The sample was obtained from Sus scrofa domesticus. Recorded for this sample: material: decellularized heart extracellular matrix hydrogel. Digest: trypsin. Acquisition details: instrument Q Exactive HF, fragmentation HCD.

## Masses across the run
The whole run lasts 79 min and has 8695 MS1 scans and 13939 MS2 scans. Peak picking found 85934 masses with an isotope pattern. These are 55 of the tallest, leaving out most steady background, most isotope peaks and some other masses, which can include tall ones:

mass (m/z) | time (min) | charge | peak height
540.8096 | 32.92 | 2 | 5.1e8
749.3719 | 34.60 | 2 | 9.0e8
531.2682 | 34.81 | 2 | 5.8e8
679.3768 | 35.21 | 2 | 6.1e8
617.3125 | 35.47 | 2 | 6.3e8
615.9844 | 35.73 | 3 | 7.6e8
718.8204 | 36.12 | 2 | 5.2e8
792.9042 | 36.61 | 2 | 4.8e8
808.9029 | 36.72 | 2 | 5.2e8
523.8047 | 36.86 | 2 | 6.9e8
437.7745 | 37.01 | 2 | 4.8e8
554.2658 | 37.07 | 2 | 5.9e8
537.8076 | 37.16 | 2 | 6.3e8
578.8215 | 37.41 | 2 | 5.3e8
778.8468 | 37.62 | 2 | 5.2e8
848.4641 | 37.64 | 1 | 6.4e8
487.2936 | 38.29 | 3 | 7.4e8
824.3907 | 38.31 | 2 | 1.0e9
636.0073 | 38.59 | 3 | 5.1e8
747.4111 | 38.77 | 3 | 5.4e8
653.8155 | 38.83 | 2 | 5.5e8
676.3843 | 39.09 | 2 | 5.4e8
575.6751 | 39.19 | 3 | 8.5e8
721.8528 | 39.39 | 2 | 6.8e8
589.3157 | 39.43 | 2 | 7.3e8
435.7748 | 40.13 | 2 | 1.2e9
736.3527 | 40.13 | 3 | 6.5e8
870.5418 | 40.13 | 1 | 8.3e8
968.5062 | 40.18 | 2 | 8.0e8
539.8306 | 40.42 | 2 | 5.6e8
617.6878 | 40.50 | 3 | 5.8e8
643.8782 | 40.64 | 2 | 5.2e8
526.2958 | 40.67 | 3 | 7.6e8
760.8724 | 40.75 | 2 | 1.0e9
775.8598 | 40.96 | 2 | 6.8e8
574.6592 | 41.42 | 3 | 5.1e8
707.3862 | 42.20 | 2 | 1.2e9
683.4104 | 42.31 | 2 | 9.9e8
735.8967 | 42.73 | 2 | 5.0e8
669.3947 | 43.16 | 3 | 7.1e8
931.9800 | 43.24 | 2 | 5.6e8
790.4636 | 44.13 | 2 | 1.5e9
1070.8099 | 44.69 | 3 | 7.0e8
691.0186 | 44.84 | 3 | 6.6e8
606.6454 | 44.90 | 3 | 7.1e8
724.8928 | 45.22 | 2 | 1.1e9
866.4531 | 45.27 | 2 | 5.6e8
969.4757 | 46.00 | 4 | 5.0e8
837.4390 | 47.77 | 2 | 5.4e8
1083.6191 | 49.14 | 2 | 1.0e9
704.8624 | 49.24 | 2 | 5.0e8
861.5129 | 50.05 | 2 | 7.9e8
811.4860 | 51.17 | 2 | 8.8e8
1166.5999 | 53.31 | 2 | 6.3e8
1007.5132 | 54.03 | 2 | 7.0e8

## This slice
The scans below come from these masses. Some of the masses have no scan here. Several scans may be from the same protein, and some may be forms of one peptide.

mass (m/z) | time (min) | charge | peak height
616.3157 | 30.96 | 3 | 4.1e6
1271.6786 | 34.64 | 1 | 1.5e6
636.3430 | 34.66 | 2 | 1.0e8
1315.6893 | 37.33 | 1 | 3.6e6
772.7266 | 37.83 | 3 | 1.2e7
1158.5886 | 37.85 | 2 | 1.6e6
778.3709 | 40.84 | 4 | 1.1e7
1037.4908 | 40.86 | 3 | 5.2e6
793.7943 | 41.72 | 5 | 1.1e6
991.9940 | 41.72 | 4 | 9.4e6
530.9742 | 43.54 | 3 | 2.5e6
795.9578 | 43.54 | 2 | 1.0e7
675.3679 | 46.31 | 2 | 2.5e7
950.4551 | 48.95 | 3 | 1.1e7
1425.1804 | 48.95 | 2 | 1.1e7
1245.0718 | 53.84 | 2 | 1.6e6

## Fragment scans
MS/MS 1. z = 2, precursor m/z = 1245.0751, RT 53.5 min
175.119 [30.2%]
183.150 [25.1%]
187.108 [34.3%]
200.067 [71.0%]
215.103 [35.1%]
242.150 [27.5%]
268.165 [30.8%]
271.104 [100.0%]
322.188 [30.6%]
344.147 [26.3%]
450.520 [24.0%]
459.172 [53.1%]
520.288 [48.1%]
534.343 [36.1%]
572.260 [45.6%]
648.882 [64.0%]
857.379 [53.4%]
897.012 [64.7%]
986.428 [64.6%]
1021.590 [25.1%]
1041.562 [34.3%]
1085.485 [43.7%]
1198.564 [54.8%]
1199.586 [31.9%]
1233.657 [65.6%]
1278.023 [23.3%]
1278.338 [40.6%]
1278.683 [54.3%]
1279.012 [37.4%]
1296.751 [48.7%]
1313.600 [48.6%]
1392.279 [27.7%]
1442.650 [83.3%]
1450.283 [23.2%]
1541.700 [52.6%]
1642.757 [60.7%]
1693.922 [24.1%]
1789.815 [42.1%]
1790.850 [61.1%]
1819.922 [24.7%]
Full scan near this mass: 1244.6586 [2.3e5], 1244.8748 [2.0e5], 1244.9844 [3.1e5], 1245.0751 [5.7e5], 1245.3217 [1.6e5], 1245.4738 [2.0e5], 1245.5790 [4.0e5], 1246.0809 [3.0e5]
First choice: DVEDLQFTVEDLVEGGEYEFR
Reliability: near certain
Close rivals: n/a
From: Titin (A0A8D0P1X1)
Annotated peaks: 1442.650 is y12 | 986.428 is y8 | 1642.757 is y14 | 1198.564 is y10 | 857.379 is y7 | 459.172 is b4 | 1541.700 is y13 | 1313.600 is y11 | 572.260 is b5 | 1085.485 is y9 | 1789.815 is y15 | 215.103 is b2 | 187.108 is a2 | 322.188 is y2 | 175.119 is y1 | 242.150 is internal LQ | 344.147 is b3

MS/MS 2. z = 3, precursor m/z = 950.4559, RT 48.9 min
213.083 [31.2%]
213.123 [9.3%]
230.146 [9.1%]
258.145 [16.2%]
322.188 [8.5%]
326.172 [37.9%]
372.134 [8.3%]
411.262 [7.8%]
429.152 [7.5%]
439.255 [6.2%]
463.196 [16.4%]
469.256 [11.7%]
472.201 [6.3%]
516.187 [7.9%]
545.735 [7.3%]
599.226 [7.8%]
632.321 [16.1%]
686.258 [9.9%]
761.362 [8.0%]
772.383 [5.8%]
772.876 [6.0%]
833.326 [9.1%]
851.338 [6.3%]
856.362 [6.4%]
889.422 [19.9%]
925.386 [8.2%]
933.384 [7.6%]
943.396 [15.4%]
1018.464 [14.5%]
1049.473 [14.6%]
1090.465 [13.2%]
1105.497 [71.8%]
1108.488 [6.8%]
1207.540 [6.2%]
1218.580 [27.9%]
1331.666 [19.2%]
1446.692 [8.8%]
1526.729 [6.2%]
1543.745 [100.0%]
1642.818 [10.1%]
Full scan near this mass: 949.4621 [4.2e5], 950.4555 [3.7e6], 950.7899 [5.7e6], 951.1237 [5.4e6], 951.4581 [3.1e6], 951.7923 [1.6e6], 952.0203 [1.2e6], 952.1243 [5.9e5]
First choice: (+57.02)-VTPNC(+57.02)GSTSFVVPDLISEQEYFFR
Reliability: likely
Close rivals: n/a
From: Titin (A0A8D0P1X1), if the peptide is right
Annotated peaks: 1543.745 is y12 | 1105.497 is y8 | 326.172 is internal PDL | 1218.580 is y9 | 889.422 is y6 | 1331.666 is y10 | 258.145 is b2 | 632.321 is y4 | 943.396 is b9-H2O | 1018.464 is y7 | 1090.465 is b10-H2O | 469.256 is y3 | 1642.818 is y13 | 1446.692 is y11 | 322.188 is y2 | 372.134 is internal PNC(+57.02) | 761.362 is y5 | 516.187 is internal PNC(+57.02)GS | 429.152 is internal PNC(+57.02)G | 856.362 is b8-H2O | 439.255 is internal PDLI | 1207.540 is b11 | 1526.729 is y12-NH3 | 772.383 is y12++

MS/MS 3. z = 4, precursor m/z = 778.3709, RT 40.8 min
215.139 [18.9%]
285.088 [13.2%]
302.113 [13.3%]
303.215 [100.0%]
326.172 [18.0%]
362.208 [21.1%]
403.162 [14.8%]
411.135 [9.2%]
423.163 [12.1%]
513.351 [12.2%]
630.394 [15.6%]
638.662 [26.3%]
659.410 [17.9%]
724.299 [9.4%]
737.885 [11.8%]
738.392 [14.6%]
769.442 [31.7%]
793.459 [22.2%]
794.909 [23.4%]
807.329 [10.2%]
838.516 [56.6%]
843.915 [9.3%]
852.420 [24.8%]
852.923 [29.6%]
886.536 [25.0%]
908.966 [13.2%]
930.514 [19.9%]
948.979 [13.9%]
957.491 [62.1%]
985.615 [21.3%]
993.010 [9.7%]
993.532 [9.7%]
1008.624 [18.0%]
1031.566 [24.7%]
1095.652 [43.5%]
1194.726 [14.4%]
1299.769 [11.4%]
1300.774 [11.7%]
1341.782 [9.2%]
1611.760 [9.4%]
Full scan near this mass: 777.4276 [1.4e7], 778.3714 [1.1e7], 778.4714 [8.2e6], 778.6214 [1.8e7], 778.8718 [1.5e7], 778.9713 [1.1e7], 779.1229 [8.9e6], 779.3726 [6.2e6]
First choice: AESC(+57.02)YLTWDAPLDNGGSEITHYVIDKR
Reliability: very likely
Close rivals: n/a
From: Titin (A0A8D0P1X1)
Annotated peaks: 303.215 is y2 | 957.491 is y17++ | 852.923 is y15++ iso1 | 638.662 is y17+++ | 852.420 is y15++ | 1031.566 is y8 | 794.909 is y14++ | 793.459 is y6 | 930.514 is y7 | 215.139 is internal LT | 326.172 is internal PLD | 630.394 is y5 | 403.162 is internal TWD | 738.392 is y13++ iso1 | 948.979 is y17-NH3++ | 302.113 is internal WD | 908.966 is y16++ | 737.885 is y13++ | 807.329 is b7-H2O | 993.010 is y18++ | 724.299 is b6 | 843.915 is y15-NH3++ | 411.135 is internal SC(+57.02)Y

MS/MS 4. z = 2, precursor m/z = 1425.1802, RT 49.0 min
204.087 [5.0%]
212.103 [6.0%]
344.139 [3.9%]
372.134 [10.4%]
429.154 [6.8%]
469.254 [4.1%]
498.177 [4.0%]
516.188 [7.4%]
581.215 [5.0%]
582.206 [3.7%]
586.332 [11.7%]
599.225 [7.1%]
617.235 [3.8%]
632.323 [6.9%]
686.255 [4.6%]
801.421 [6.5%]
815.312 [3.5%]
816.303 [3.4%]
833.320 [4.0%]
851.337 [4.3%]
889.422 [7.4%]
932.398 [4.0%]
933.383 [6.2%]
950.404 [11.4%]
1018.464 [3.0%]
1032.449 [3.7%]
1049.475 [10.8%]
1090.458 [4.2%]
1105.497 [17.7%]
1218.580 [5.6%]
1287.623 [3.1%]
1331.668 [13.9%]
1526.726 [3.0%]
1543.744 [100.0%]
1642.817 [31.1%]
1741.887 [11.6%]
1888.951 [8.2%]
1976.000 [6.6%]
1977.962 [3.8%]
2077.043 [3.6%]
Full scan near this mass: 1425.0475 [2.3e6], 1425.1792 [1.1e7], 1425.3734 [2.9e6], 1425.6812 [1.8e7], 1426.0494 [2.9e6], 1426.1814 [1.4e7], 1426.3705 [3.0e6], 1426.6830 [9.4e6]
First choice: (+57.02)-VTPNC(+57.02)GSTSFVVPDLISEQEYFFR
Reliability: likely
Close rivals: n/a
From: Titin (A0A8D0P1X1), if the peptide is right
Annotated peaks: 1543.744 is y12 | 1642.817 is y13 | 1105.497 is y8 | 1331.668 is y10 | 1741.887 is y14 | 372.134 is internal PNC(+57.02) | 1888.951 is y15 | 889.422 is y6 | 516.188 is internal PNC(+57.02)GS | 632.323 is y4 | 429.154 is internal PNC(+57.02)G | 1976.000 is y16 | 212.103 is internal PN | 1218.580 is y9 | 1090.458 is b10-H2O | 469.254 is y3 | 617.235 is internal PNC(+57.02)GST | 2077.043 is y17 | 1018.464 is y7 | 1526.726 is y12-NH3

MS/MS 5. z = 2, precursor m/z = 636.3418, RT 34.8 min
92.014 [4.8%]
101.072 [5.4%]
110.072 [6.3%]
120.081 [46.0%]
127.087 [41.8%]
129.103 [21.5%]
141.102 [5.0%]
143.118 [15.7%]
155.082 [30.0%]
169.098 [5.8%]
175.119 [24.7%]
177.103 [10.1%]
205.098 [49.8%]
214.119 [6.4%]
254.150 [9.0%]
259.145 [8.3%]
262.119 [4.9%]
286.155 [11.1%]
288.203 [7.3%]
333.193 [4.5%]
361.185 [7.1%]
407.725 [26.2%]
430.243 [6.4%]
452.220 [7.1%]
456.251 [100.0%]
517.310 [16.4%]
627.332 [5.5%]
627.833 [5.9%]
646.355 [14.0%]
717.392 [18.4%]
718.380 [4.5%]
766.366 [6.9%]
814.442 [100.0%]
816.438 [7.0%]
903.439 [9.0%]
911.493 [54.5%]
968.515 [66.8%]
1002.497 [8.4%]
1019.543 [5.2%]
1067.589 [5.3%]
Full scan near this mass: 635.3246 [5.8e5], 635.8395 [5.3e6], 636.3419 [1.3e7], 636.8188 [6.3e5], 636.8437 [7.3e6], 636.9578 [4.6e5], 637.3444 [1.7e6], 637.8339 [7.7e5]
First choice: FGVGPPAETIQR
Reliability: near certain
Close rivals: n/a
From: Titin (A0A8D0P1X1)
Annotated peaks: 456.251 is y8++ | 814.442 is y7 | 968.515 is y9 | 911.493 is y8 | 205.098 is b2 | 120.081 is imm(F) | 127.087 is internal GP-CO | 155.082 is internal GP | 407.725 is y7++ | 175.119 is y1 | 717.392 is y6 | 517.310 is y4 | 646.355 is y5 | 286.155 is b3-H2O | 177.103 is a2 | 254.150 is internal VGP | 361.185 is b4 | 214.119 is internal GVG | 627.833 is p-NH3++ | 169.098 is internal PA | 627.332 is p-H2O++ | 101.072 is imm(Q) | 1067.589 is y10 | 141.102 is internal PA-CO | 333.193 is a4

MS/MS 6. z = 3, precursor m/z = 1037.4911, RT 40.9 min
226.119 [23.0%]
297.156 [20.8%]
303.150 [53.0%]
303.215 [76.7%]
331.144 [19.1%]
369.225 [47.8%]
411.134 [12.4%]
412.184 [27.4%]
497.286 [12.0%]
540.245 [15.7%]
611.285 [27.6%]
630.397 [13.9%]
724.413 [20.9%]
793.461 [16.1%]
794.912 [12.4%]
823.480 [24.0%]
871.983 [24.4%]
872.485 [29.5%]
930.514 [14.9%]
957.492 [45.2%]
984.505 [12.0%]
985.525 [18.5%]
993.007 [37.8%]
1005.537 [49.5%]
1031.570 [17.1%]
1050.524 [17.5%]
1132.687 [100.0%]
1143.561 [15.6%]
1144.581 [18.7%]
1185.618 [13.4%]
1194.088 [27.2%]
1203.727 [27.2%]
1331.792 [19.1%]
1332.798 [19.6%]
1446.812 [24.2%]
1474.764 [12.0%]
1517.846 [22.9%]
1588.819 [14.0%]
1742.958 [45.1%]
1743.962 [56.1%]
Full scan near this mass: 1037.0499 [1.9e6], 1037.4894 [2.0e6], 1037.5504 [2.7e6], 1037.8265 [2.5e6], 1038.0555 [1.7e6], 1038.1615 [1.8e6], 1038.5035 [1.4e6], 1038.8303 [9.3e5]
The same neutral mass as scan 3, at another charge and at about the same time. Shared peaks include scan 3's y2, y5, y6, y7, y8, y14++, y17++ and y18++.
First choice: AESC(+57.02)YLTWDAPLDNGGSEITHYVIDKR
Reliability: very likely
Close rivals: n/a
From: Titin (A0A8D0P1X1)
Annotated peaks: 303.215 is y2 | 957.492 is y17++ | 993.007 is y18++ | 1194.088 is y21++ | 1050.524 is y19++ | 1031.570 is y8 | 793.461 is y6 | 1143.561 is y20++ | 930.514 is y7 | 1588.819 is y14 | 630.397 is y5 | 794.912 is y14++ | 411.134 is internal SC(+57.02)Y | 1474.764 is y13 | 984.505 is y18-NH3++

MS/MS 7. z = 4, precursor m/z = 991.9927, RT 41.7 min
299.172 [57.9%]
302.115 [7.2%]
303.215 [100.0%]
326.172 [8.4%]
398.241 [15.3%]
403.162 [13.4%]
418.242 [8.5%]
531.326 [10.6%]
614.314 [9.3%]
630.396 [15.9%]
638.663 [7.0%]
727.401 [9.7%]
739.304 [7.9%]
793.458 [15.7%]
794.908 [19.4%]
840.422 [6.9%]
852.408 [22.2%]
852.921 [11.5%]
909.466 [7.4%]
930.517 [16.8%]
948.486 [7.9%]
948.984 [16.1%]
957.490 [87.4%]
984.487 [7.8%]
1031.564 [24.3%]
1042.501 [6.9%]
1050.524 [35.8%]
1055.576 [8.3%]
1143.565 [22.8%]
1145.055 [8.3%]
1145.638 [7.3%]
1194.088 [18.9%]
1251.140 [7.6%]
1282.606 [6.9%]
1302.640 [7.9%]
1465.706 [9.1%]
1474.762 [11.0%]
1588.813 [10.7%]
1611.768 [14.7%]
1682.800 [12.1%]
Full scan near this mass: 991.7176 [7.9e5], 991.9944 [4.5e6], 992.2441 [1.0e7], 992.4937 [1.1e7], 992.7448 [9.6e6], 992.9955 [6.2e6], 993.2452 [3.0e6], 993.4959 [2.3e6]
Compared with scan 3, the neutral mass is about 854.49 Da heavier. Recurring here: that scan's y2, y5, y6, y7, y8, y14++, y17++ and y17+++.
First choice: NLAVTDIKAESC(+57.02)YLTWDAPLDNGGSEITHYVIDKR
Reliability: near certain
Close rivals: n/a
From: Titin (A0A8D0P1X1)
Annotated peaks: 303.215 is y2 | 957.490 is y17++ | 299.172 is b3 | 1050.524 is y19++ | 1031.564 is y8 | 1143.565 is y20++ | 794.908 is y14++ | 1194.088 is y21++ | 930.517 is y7 | 948.984 is y17-NH3++ | 630.396 is y5 | 793.458 is y6 | 398.241 is b4 | 403.162 is internal TWD | 1474.762 is y13 | 1588.813 is y14 | 531.326 is y4 | 727.401 is b7 | 614.314 is b6 | 1465.706 is b13 | 418.242 is y3 | 326.172 is internal PLD | 1055.576 is b10 | 948.486 is y17-H2O++ | 1302.640 is b12 | 302.115 is internal WD | 638.663 is y17+++ | 840.422 is b15++

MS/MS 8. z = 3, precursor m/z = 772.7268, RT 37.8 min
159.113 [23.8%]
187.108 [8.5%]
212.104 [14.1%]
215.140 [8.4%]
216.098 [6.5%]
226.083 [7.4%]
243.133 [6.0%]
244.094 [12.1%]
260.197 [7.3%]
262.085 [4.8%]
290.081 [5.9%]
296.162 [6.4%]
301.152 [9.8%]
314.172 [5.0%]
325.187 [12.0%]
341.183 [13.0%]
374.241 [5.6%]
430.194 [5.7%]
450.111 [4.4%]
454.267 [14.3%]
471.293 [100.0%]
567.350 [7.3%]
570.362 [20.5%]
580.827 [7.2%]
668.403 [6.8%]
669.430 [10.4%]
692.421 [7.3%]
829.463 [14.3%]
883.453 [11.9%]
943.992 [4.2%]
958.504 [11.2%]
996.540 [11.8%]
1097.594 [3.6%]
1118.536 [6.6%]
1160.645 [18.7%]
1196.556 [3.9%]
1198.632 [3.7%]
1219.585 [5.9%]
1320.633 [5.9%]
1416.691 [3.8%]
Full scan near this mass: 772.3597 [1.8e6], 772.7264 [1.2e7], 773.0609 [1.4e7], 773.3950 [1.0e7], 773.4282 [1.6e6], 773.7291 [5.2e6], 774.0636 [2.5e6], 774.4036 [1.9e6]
First choice: SVNEPDKLLTTC(+57.02)EC(+57.02)VVPNLK
Reliability: near certain
Close rivals: n/a
From: Titin (A0A8D0P1X1)
Annotated peaks: 471.293 is y4 | 159.113 is a2 | 570.362 is y5 | 454.267 is y4-NH3 | 829.463 is y7 | 212.104 is internal PN | 341.183 is internal PDK | 244.094 is internal NE | 325.187 is internal PNL | 883.453 is b8 | 996.540 is b9 | 958.504 is y8 | 669.430 is y6 | 301.152 is b3 | 187.108 is b2 | 215.140 is internal LT | 226.083 is internal NE-H2O | 260.197 is y2 | 567.350 is internal PDKLL | 668.403 is internal PDKLLT | 1118.536 is y9 | 216.098 is internal NE-CO | 1219.585 is y10 | 290.081 is internal C(+57.02)E | 1320.633 is y11 | 430.194 is b4 | 374.241 is y3 | 262.085 is internal TC(+57.02) | 450.111 is internal C(+57.02)EC(+57.02) | 943.992 is y16++ | 1416.691 is y12-NH3 | 1198.632 is b11 | 1097.594 is b10

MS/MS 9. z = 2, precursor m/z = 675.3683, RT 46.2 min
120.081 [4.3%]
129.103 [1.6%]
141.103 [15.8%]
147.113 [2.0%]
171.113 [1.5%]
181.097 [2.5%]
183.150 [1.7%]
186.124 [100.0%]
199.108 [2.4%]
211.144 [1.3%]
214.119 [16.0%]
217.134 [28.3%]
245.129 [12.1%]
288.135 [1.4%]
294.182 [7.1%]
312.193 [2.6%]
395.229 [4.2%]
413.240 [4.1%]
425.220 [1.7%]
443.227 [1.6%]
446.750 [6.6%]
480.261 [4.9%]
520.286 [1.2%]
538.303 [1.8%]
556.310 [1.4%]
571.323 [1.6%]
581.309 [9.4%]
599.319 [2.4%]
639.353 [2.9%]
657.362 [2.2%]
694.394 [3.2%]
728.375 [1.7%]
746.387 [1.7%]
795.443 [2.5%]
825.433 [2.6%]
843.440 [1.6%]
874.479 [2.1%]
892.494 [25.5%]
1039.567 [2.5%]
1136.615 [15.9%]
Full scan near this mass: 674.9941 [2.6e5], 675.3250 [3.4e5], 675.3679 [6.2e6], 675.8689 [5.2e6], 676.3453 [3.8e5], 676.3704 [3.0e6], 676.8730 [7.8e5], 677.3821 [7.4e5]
First choice: (+57.02)-GVPFPTLTWFK
Reliability: likely
Close rivals: n/a
From: Titin (A0A8D0P1X1), if the peptide is right
Annotated peaks: 186.124 is a2 | 217.134 is internal PF-CO | 892.494 is y7 | 214.119 is b2 | 1136.615 is y9 | 245.129 is internal PF | 581.309 is y4 | 294.182 is y2 | 446.750 is y7++ | 480.261 is y3 | 120.081 is imm(F) | 413.240 is internal PTLT | 694.394 is y5 | 312.193 is internal PTL | 181.097 is internal PT-H2O | 1039.567 is y8 | 795.443 is y6 | 199.108 is internal PT | 599.319 is internal PTLTW | 657.362 is internal PFPTLT | 874.479 is y7-H2O | 147.113 is y1 | 746.387 is internal PTLTWF | 129.103 is y1-H2O | 443.227 is internal PFPT | 171.113 is internal PT-CO | 288.135 is internal TW | 556.310 is internal PFPTL | 520.286 is y8++

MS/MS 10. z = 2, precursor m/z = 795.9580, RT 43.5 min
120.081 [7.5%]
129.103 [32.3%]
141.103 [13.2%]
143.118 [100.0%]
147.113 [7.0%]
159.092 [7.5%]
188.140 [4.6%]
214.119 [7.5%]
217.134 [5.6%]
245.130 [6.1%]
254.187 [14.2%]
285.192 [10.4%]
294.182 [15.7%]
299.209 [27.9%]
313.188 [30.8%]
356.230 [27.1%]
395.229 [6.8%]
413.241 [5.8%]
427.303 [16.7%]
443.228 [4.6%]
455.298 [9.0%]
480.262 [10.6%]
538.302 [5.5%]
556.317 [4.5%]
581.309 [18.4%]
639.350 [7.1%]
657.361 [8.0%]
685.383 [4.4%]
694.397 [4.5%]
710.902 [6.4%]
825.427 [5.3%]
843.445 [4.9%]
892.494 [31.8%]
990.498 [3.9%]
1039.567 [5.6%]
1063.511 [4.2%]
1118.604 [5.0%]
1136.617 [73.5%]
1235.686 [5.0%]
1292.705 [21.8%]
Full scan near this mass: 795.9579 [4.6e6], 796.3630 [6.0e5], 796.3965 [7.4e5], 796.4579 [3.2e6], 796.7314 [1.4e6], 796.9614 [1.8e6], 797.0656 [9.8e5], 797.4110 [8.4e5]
First choice: (+57.02)-IKGVPFPTLTWFK
Reliability: very likely
Close rivals: n/a
From: Titin (A0A8D0P1X1)
Annotated peaks: 143.118 is a1 | 1136.617 is y9 | 129.103 is y1-H2O | 892.494 is y7 | 299.209 is b2 | 356.230 is b3 | 1292.705 is y11 | 581.309 is y4 | 427.303 is a4 | 294.182 is y2 | 480.262 is y3 | 285.192 is internal KGV | 455.298 is b4 | 657.361 is internal PFPTLT | 120.081 is imm(F) | 159.092 is imm(W) | 147.113 is y1 | 710.902 is y12++ | 245.130 is internal PF | 413.241 is internal PTLT | 1039.567 is y8 | 217.134 is internal PF-CO | 1235.686 is y10 | 1118.604 is y9-H2O | 443.228 is internal PFPT | 694.397 is y5 | 556.317 is internal PFPTL

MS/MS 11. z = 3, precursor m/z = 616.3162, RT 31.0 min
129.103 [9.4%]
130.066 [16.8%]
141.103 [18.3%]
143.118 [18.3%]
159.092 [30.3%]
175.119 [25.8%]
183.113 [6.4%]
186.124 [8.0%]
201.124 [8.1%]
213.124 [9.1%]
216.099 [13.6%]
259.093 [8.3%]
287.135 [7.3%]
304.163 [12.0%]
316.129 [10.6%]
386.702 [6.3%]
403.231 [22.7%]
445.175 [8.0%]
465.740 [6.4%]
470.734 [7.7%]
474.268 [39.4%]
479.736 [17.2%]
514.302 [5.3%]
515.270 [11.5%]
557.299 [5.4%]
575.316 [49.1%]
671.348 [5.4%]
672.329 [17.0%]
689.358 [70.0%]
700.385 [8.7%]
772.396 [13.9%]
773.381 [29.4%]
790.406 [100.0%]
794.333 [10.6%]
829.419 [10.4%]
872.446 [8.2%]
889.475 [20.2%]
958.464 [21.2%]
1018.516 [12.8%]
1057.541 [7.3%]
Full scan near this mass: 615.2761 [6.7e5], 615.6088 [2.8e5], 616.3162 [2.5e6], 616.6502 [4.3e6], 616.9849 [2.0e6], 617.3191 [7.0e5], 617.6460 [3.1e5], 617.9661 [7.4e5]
First choice: (+57.02)-KKAEWEEVTNTAVER
Reliability: likely
Close rivals: n/a
From: Titin (A0A8D0P1X1), if the peptide is right
Annotated peaks: 790.406 is y7 | 689.358 is y6 | 575.316 is y5 | 474.268 is y4 | 159.092 is imm(W) | 773.381 is y7-NH3 | 175.119 is y1 | 403.231 is y3 | 958.464 is b7 | 889.475 is y8 | 479.736 is b7++ | 672.329 is y6-NH3 | 772.396 is b13++ | 216.099 is internal TN | 1018.516 is y9 | 304.163 is y2 | 316.129 is internal EW | 829.419 is b6 | 700.385 is b5 | 259.093 is internal EE | 872.446 is y8-NH3 | 201.124 is internal VT | 445.175 is internal EWE | 186.124 is b1 | 470.734 is b7-H2O++ | 1057.541 is b8 | 287.135 is y2-NH3 | 183.113 is internal VT-H2O | 386.702 is y7-H2O++ | 557.299 is y5-H2O | 671.348 is y6-H2O | 514.302 is b4

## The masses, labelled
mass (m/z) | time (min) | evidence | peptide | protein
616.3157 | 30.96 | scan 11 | (+57.02)-KKAEWEEVTNTAVER (uncertain) | Titin (A0A8D0P1X1), if the peptide is right
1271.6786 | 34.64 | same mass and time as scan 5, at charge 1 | FGVGPPAETIQR | Titin (A0A8D0P1X1)
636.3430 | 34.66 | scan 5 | FGVGPPAETIQR | Titin (A0A8D0P1X1)
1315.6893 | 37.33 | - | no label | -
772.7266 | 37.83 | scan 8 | SVNEPDKLLTTC(+57.02)EC(+57.02)VVPNLK | Titin (A0A8D0P1X1)
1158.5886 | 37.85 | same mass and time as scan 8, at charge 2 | SVNEPDKLLTTC(+57.02)EC(+57.02)VVPNLK | Titin (A0A8D0P1X1)
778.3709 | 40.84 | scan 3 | AESC(+57.02)YLTWDAPLDNGGSEITHYVIDKR | Titin (A0A8D0P1X1)
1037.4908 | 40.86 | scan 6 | AESC(+57.02)YLTWDAPLDNGGSEITHYVIDKR | Titin (A0A8D0P1X1)
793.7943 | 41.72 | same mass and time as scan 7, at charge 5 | NLAVTDIKAESC(+57.02)YLTWDAPLDNGGSEITHYVIDKR | Titin (A0A8D0P1X1)
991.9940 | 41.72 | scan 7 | NLAVTDIKAESC(+57.02)YLTWDAPLDNGGSEITHYVIDKR | Titin (A0A8D0P1X1)
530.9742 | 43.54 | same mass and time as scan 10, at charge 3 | (+57.02)-IKGVPFPTLTWFK | Titin (A0A8D0P1X1)
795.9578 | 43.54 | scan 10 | (+57.02)-IKGVPFPTLTWFK | Titin (A0A8D0P1X1)
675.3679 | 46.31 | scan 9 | (+57.02)-GVPFPTLTWFK (uncertain) | Titin (A0A8D0P1X1), if the peptide is right
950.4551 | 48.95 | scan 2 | (+57.02)-VTPNC(+57.02)GSTSFVVPDLISEQEYFFR (uncertain) | Titin (A0A8D0P1X1), if the peptide is right
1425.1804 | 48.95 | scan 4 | (+57.02)-VTPNC(+57.02)GSTSFVVPDLISEQEYFFR (uncertain) | Titin (A0A8D0P1X1), if the peptide is right
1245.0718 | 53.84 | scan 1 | DVEDLQFTVEDLVEGGEYEFR | Titin (A0A8D0P1X1)

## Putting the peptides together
- Scans 1, 3, 5, 6, 7, 8 and 10: 6 peptides of Titin (A0A8D0P1X1). These scans cover residues 9111-9145, 9361-9380, 9599-9610, 9678-9698 and 9748-9760 of its 27034 residues. Scans 2, 4, 9 and 11 may belong here too.